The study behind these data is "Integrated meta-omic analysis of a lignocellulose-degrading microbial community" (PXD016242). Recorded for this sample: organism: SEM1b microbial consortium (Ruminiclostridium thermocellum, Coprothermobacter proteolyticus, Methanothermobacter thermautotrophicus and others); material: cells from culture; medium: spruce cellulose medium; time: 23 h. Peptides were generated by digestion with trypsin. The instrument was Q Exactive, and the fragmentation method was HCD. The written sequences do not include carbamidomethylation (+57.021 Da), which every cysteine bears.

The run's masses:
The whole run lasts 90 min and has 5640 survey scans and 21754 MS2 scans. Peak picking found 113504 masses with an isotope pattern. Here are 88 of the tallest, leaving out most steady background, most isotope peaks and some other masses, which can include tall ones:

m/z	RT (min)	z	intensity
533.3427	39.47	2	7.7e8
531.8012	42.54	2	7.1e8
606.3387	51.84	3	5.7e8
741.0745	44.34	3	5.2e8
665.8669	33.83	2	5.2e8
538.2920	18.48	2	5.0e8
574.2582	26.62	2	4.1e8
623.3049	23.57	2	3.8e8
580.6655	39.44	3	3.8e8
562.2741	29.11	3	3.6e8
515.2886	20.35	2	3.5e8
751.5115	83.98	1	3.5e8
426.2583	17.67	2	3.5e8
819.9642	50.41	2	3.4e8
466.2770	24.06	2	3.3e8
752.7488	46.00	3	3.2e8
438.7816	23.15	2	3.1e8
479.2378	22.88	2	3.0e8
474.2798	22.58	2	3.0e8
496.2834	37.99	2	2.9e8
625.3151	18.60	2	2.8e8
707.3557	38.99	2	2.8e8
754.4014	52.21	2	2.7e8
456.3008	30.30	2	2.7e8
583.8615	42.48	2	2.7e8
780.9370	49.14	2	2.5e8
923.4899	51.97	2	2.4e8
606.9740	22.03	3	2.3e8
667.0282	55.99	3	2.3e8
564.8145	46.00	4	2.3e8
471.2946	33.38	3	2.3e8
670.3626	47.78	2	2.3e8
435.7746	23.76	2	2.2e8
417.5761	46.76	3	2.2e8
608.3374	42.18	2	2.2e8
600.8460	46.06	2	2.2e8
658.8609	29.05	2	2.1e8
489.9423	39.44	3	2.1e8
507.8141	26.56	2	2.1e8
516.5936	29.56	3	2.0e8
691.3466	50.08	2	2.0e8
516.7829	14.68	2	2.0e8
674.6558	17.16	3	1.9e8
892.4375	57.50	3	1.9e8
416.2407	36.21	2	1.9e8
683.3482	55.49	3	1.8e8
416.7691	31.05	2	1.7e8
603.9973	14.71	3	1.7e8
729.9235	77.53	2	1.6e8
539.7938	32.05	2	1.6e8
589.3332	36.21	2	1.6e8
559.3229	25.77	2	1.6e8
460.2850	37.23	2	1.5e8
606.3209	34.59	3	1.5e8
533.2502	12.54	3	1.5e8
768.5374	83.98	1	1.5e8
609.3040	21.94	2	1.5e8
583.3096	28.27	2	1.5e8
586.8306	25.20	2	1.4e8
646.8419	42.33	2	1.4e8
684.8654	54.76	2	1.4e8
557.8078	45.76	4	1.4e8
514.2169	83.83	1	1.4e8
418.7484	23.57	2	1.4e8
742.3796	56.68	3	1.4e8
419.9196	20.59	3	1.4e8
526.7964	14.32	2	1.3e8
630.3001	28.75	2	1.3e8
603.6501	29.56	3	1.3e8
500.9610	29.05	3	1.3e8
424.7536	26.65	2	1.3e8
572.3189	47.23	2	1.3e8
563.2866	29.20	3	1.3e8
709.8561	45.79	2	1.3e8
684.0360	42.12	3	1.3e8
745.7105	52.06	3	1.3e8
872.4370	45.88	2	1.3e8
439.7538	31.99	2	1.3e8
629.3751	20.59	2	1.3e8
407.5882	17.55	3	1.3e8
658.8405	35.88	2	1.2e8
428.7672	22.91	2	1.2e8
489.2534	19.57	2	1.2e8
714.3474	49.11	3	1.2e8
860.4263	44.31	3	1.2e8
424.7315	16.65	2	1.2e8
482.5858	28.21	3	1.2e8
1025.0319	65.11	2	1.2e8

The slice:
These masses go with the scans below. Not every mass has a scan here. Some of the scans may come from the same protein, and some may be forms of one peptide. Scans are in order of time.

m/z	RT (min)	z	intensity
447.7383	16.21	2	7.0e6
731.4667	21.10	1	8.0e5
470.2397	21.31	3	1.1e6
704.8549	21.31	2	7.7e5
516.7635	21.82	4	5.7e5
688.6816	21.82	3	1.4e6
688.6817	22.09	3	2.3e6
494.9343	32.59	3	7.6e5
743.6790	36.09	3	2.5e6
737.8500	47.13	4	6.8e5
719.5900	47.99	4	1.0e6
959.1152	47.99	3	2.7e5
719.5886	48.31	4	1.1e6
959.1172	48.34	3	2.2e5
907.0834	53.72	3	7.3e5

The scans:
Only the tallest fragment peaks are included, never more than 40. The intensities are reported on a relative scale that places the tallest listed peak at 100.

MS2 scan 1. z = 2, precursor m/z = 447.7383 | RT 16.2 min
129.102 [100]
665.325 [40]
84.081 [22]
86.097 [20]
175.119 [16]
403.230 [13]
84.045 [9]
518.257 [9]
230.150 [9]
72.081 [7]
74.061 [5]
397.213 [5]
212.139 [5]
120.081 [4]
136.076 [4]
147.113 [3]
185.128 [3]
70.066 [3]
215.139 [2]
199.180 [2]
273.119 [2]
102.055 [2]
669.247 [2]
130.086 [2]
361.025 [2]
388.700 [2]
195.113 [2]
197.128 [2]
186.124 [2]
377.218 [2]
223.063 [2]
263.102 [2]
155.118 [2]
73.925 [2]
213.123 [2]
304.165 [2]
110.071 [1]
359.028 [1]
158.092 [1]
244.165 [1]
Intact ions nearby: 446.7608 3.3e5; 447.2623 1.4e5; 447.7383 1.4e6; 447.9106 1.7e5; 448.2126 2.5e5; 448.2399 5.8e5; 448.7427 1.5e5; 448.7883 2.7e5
Sequence: TKFDLDR
Probability correct: 0.99
Fragment ions: 175.12 (y1), 403.23 (y3), 518.26 (y4), 665.33 (y5), 397.21 (y6²⁺), 230.15 (b2), 377.22 (b3), 158.09 (y1-NH3), 273.12 (y2-NH3), 388.70 (y6-NH3²⁺), 212.14 (b2-H2O), 213.12 (b2-NH3), 74.06 (a1), 263.10 (FD internal), 84.08 (K-NH3 immonium), 86.10 (L/I immonium), 120.08 (F immonium)

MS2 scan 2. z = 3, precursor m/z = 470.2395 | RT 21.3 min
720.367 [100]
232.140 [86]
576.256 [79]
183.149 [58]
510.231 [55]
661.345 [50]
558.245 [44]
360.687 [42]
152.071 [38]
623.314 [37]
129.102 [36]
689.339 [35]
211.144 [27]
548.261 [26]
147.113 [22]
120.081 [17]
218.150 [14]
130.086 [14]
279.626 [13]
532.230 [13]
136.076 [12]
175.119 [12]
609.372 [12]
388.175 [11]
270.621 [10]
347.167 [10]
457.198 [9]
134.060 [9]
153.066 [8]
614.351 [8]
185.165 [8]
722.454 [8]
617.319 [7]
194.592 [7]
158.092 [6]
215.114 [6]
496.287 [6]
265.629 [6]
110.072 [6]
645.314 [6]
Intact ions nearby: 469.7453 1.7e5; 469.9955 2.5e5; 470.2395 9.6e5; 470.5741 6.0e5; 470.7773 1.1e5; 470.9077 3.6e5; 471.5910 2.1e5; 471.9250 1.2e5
Sequence: RACSTIPLYDGR
Probability correct: 0.99
Fragment ions: 175.12 (y1), 232.14 (y2), 347.17 (y3), 510.23 (y4), 623.31 (y5), 720.37 (y6), 360.69 (y6²⁺), 388.18 (b3), 194.59 (b3²⁺), 576.26 (b5), 689.34 (b6), 158.09 (y1-NH3), 215.11 (y2-NH3), 457.20 (b4-H2O), 558.25 (b5-H2O), 279.63 (b5-H2O²⁺), 548.26 (a5), 661.35 (a6), 183.15 (IP-CO internal), 211.14 (IP internal), 136.08 (Y immonium)

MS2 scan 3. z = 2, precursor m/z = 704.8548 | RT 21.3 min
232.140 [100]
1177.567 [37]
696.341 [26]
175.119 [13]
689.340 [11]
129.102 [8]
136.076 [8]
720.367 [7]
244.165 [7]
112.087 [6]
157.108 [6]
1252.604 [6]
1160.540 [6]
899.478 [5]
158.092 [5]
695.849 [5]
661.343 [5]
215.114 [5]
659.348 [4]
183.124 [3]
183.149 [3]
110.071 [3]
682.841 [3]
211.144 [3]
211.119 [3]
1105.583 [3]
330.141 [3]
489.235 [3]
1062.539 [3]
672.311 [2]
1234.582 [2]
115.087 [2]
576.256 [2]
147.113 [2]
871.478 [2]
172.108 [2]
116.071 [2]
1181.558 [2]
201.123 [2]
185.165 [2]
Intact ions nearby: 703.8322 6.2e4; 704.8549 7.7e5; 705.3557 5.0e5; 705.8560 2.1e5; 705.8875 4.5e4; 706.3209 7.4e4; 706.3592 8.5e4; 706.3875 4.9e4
Same neutral mass as scan 2, at another charge and at about the same time. The peaks in common include that scan's b5, b6, y1, y2 and y6.
Sequence: RACSTIPLYDGR
Probability correct: 0.99
Fragment ions: 175.12 (y1), 232.14 (y2), 720.37 (y6), 1181.56 (y10), 1252.60 (y11), 576.26 (b5), 689.34 (b6), 899.48 (b8), 1062.54 (b9), 1177.57 (b10), 1234.58 (b11), 157.11 (y1-H2O), 158.09 (y1-NH3), 215.11 (y2-NH3), 330.14 (y3-NH3), 211.12 (b2-NH3), 672.31 (b6-NH3), 1160.54 (b10-NH3), 661.34 (a6), 871.48 (a8), 695.85 (prec-H2O²⁺), 696.34 (prec-NH3²⁺), 183.15 (IP-CO internal), 211.14 (IP internal), 489.24 (PLYD internal), 112.09 (R-NH3 immonium), 136.08 (Y immonium)

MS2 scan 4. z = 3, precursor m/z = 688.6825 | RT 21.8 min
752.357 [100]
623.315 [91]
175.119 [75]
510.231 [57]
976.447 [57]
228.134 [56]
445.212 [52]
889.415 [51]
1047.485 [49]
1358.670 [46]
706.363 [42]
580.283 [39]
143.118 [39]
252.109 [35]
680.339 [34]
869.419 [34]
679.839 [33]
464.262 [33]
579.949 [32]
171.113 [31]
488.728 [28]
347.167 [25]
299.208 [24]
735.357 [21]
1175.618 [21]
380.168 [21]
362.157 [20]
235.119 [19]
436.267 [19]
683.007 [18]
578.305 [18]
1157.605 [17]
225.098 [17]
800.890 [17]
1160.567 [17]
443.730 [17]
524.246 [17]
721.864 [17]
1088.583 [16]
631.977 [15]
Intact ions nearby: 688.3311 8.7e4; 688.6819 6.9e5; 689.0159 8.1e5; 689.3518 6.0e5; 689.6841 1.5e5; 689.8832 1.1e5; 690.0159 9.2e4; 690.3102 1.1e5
Sequence: GLGVHNQPTLASHQ(+0.98)IYGDR
Probability correct: 0.99
Fragment ions: 175.12 (y1), 347.17 (y3), 510.23 (y4), 623.32 (y5), 752.36 (y6), 889.42 (y7), 445.21 (y7²⁺), 976.45 (y8), 488.73 (y8²⁺), 1047.49 (y9), 524.25 (y9²⁺), 1160.57 (y10), 1358.67 (y12), 679.84 (y12²⁺), 800.89 (y14²⁺), 869.42 (y15²⁺), 631.98 (y17³⁺), 171.11 (b2), 228.13 (b3), 464.26 (b5), 578.31 (b6), 706.36 (b7), 1088.58 (b11), 1175.62 (b12), 735.36 (y13-NH3²⁺), 443.73 (b9-H2O²⁺), 1157.61 (b12-H2O), 143.12 (a2), 436.27 (a5), 683.01 (prec-NH3³⁺), 225.10 (SH internal), 252.11 (HN internal), 380.17 (HNQ internal), 680.34 (y12²⁺+i)

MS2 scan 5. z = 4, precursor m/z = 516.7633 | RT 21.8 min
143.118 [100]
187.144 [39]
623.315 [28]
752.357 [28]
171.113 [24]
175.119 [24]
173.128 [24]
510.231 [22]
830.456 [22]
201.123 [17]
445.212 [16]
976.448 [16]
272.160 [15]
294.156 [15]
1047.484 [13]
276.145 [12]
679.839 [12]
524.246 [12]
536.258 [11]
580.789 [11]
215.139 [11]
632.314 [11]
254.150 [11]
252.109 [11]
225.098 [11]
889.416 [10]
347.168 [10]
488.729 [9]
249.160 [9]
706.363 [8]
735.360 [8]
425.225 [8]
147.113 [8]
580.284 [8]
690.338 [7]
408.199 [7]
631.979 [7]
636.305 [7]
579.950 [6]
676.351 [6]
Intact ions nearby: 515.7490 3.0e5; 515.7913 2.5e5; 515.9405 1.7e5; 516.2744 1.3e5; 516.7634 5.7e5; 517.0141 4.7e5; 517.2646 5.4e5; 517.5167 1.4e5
The same neutral mass as scan 4, in a different charge state and at about the same time. Shared peaks include that scan's y7, y7²⁺, y8, y8²⁺, y9, y9²⁺, y12²⁺ and y17³⁺.
Sequence: GLGVHNQPTLASHQ(+0.98)IYGDR
Probability correct: 0.99
Fragment ions: 175.12 (y1), 347.17 (y3), 510.23 (y4), 623.32 (y5), 752.36 (y6), 889.42 (y7), 445.21 (y7²⁺), 976.45 (y8), 488.73 (y8²⁺), 1047.48 (y9), 524.25 (y9²⁺), 580.79 (y10²⁺), 679.84 (y12²⁺), 579.95 (y15³⁺), 631.98 (y17³⁺), 171.11 (b2), 706.36 (b7), 735.36 (y13-NH3²⁺), 143.12 (a2), 187.14 (TL-CO internal), 215.14 (TL internal), 225.10 (SH internal), 252.11 (HN internal), 254.15 (LAS-H2O internal), 272.16 (LAS internal), 294.16 (GVH internal), 408.20 (GVHN internal), 580.28 (y15³⁺+i), 632.31 (y17³⁺+i)

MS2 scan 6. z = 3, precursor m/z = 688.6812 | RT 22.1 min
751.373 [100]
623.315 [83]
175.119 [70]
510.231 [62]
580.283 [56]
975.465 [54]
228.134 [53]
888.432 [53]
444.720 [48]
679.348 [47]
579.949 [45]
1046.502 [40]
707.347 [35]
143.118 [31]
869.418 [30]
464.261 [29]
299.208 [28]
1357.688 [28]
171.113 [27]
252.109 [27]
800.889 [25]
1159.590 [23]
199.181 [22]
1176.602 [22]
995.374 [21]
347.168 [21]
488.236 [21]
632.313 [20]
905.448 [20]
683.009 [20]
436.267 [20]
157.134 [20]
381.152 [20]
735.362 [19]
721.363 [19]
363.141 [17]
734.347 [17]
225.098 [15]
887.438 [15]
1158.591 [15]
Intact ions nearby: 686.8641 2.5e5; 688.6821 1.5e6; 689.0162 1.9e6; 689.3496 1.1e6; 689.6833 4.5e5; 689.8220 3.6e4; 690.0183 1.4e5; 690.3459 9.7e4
The same neutral mass as scan 5, in a different charge state and at about the same time. A modification may sit on another residue here, which would move the fragments between the two sites. Recurring here: that scan's b2, y1, y3, y4 and y5.
Sequence: GLGVHNQ(+0.98)PTLASHQIYGDR
Probability correct: 0.60
Next best: GLGVHN(+0.98)QPTLASHQIYGDR, probability 0.40
Fragment ions for the leading candidate: 175.12 (y1), 347.17 (y3), 510.23 (y4), 623.32 (y5), 751.37 (y6), 888.43 (y7), 444.72 (y7²⁺), 975.47 (y8), 488.24 (y8²⁺), 1046.50 (y9), 1159.59 (y10), 1357.69 (y12), 679.35 (y12²⁺), 800.89 (y14²⁺), 869.42 (y15²⁺), 171.11 (b2), 228.13 (b3), 464.26 (b5), 707.35 (b7), 905.45 (b9), 1176.60 (b12), 721.36 (b14²⁺), 734.35 (y6-NH3), 735.36 (y13-NH3²⁺), 887.44 (b9-H2O), 1158.59 (b12-H2O), 143.12 (a2), 436.27 (a5), 683.01 (prec-NH3³⁺), 225.10 (SH internal), 252.11 (HN internal), 381.15 (HNQ(+0.98) internal)

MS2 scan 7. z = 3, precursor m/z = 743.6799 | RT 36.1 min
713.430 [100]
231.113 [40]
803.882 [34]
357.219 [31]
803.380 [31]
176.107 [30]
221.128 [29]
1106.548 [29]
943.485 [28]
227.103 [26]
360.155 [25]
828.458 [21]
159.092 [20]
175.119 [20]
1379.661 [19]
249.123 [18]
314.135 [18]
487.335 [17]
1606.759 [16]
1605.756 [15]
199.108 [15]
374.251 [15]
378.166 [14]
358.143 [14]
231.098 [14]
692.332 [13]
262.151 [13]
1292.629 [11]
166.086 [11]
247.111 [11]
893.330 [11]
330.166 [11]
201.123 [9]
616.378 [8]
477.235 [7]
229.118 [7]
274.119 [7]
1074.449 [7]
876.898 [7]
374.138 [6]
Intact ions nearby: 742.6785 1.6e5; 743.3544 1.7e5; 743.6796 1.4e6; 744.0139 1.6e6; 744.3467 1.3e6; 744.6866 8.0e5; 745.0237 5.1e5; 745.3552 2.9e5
Sequence: FTEVM(+15.99)PESWYDDPEIAKR
Probability correct: 0.99
Fragment ions: 175.12 (y1), 374.25 (y3), 487.34 (y4), 616.38 (y5), 713.43 (y6), 357.22 (y6²⁺), 828.46 (y7), 943.49 (y8), 1106.55 (y9), 1292.63 (y10), 1379.66 (y11), 1605.76 (y13), 803.38 (y13²⁺), 876.90 (y14²⁺), 249.12 (b2), 378.17 (b3), 477.24 (b4), 231.11 (b2-H2O), 360.16 (b3-H2O), 221.13 (a2), 199.11 (PE-CO internal), 201.12 (EV-CO internal), 227.10 (PE internal), 229.12 (EV internal), 231.10 (TE internal), 247.11 (VM(+15.99) internal), 274.12 (SW internal), 314.14 (PES internal), 330.17 (TEV internal), 374.14 (M(+15.99)PE internal), 159.09 (W immonium), 803.88 (y13²⁺+i), 1606.76 (y13+i)

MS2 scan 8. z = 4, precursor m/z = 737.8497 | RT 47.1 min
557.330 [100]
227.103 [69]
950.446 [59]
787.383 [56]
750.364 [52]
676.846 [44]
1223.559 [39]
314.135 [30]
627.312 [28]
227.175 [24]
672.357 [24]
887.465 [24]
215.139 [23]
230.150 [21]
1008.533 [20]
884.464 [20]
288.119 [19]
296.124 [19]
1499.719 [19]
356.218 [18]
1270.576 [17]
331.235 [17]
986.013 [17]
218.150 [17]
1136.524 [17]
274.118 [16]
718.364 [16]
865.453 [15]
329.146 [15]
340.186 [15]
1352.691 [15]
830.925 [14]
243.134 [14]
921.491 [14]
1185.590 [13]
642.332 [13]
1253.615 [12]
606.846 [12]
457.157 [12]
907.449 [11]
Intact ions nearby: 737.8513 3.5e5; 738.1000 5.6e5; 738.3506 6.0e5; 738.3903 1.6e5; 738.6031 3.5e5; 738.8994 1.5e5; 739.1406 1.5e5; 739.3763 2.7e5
Sequence: TKFDLDRFTEVM(+15.99)PESWYDDPEIAK
Probability correct: 0.99
Fragment ions: 218.15 (y2), 331.24 (y3), 557.33 (y5), 672.36 (y6), 787.38 (y7), 950.45 (y8), 1136.52 (y9), 1223.56 (y10), 230.15 (b2), 1253.62 (b10), 627.31 (b10²⁺), 1352.69 (b11), 676.85 (b11²⁺), 1499.72 (b12), 750.36 (b12²⁺), 215.14 (EI-CO internal), 227.10 (PE internal), 243.13 (EI internal), 274.12 (SW internal), 296.12 (PES-H2O internal), 314.14 (PES internal), 340.19 (PEI internal), 457.16 (DDPE internal)

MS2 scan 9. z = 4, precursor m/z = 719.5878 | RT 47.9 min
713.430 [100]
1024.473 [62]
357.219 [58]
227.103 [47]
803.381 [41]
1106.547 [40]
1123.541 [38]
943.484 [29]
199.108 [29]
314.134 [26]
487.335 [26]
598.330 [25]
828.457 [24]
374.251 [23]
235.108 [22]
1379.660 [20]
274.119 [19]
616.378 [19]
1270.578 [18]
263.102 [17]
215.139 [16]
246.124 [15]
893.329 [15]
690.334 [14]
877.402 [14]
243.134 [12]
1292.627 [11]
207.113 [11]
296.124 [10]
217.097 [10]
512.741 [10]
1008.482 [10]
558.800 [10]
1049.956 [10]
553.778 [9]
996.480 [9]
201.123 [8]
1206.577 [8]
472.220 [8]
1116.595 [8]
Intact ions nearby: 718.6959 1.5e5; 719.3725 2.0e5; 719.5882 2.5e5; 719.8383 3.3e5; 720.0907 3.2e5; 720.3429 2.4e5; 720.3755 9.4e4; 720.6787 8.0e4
Relative to scan 7, the neutral mass is about 646.30 Da heavier. Recurring here: scan 7's y6, y6²⁺, y7, y8, y9, y10, y11 and y13²⁺. Moved by the same mass: that scan's b3 to 1024.47 (b8 here), b4 to 1123.54 (b9 here).
Sequence: FDLDRFTEVM(+15.99)PESWYDDPEIAKR
Probability correct: 0.99
Fragment ions: 374.25 (y3), 487.34 (y4), 616.38 (y5), 713.43 (y6), 357.22 (y6²⁺), 828.46 (y7), 943.48 (y8), 1106.55 (y9), 553.78 (y9²⁺), 1292.63 (y10), 1379.66 (y11), 690.33 (y11²⁺), 803.38 (y13²⁺), 263.10 (b2), 1024.47 (b8), 512.74 (b8²⁺), 1123.54 (b9), 1270.58 (b10), 1206.58 (b10-CH4SO), 235.11 (a2), 996.48 (a8), 199.11 (PE-CO internal), 215.14 (EI-CO internal), 227.10 (PE internal), 243.13 (EI internal), 246.12 (SW-CO internal), 274.12 (SW internal), 296.12 (PES-H2O internal), 314.13 (PES internal)

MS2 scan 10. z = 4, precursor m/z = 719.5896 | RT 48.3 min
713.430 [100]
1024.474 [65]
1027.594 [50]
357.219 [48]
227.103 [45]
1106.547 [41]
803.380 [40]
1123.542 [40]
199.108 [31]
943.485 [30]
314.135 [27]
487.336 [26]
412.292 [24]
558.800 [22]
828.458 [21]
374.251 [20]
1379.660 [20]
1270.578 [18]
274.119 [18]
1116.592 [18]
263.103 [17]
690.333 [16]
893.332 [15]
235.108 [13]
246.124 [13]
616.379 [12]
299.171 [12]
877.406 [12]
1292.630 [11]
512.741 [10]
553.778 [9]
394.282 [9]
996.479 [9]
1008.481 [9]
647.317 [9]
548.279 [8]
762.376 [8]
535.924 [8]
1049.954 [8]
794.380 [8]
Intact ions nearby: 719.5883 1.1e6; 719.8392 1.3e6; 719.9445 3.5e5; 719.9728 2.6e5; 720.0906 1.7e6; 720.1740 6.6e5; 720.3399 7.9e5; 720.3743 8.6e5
Same precursor as scan 9 and at about the same time. Recurring here: scan 9's y7, y8, y9, y9²⁺, y10, y11, y11²⁺ and y13²⁺.
Sequence: FDLDRFTEVM(+15.99)PESWYDDPEIAKR
Probability correct: 0.99
Fragment ions: 374.25 (y3), 487.34 (y4), 616.38 (y5), 713.43 (y6), 357.22 (y6²⁺), 828.46 (y7), 943.49 (y8), 1106.55 (y9), 553.78 (y9²⁺), 1292.63 (y10), 1379.66 (y11), 690.33 (y11²⁺), 803.38 (y13²⁺), 535.92 (y13³⁺), 263.10 (b2), 647.32 (b5), 794.38 (b6), 1024.47 (b8), 512.74 (b8²⁺), 1123.54 (b9), 1270.58 (b10), 235.11 (a2), 996.48 (a8), 199.11 (PE-CO internal), 227.10 (PE internal), 246.12 (SW-CO internal), 274.12 (SW internal), 314.14 (PES internal)

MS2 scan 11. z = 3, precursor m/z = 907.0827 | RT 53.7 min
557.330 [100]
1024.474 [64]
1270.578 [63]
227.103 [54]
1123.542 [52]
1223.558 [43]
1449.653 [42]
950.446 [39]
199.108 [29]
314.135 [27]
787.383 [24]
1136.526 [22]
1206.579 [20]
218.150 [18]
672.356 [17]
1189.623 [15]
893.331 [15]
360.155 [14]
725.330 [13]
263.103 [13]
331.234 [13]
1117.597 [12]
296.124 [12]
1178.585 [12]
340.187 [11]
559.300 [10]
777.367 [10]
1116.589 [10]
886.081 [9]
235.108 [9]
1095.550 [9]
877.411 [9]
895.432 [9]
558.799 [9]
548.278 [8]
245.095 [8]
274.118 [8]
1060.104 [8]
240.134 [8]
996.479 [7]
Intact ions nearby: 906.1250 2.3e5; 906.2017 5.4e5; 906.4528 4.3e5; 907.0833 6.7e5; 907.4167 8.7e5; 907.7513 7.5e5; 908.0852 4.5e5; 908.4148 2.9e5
Compared with scan 9, this peptide measures about 156.10 Da lighter. Shared peaks include scan 9's b2, b8, b9 and b10. Shifted by that mass: that scan's y3 to 218.15 (y2 here), y4 to 331.23 (y3 here), y6 to 557.33 (y5 here), y7 to 672.36 (y6 here), y8 to 787.38 (y7 here).
Sequence: FDLDRFTEVM(+15.99)PESWYDDPEIAK
Probability correct: 0.99
Fragment ions: 218.15 (y2), 331.23 (y3), 557.33 (y5), 672.36 (y6), 787.38 (y7), 950.45 (y8), 1136.53 (y9), 1223.56 (y10), 1449.65 (y12), 725.33 (y12²⁺), 263.10 (b2), 895.43 (b7), 1024.47 (b8), 1123.54 (b9), 1270.58 (b10), 245.10 (b2-H2O), 1206.58 (b10-CH4SO), 235.11 (a2), 996.48 (a8), 1095.55 (a9), 199.11 (PE-CO internal), 227.10 (PE internal), 274.12 (SW internal), 296.12 (PES-H2O internal), 314.14 (PES internal), 340.19 (PEI internal)

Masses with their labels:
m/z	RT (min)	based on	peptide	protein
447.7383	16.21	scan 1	TKFDLDR	frhA
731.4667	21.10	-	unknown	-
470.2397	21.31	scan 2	RACSTIPLYDGR	frhA
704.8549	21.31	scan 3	RACSTIPLYDGR	frhA
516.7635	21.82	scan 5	GLGVHNQPTLASHQ(+0.98)IYGDR	frhA
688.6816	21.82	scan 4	GLGVHNQPTLASHQ(+0.98)IYGDR	frhA
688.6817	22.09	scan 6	GLGVHNQ(+0.98)PTLASHQIYGDR (site uncertain)	frhA
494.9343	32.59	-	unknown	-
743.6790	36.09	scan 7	FTEVM(+15.99)PESWYDDPEIAKR	frhA
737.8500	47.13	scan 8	TKFDLDRFTEVM(+15.99)PESWYDDPEIAK	frhA
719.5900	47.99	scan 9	FDLDRFTEVM(+15.99)PESWYDDPEIAKR	frhA
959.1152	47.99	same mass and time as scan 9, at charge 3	FDLDRFTEVM(+15.99)PESWYDDPEIAKR	frhA
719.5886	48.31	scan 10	FDLDRFTEVM(+15.99)PESWYDDPEIAKR	frhA
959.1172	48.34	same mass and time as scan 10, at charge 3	FDLDRFTEVM(+15.99)PESWYDDPEIAKR	frhA
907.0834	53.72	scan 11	FDLDRFTEVM(+15.99)PESWYDDPEIAK	frhA

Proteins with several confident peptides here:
- Scans 1, 2, 3, 4, 5, 6, 7, 8, 9, 10 and 11: 7 peptides of Coenzyme F420 hydrogenase subunit alpha (frhA, P19496, Methanothermobacter thermautotrophicus). These scans cover residues 201-255 of its 405 residues.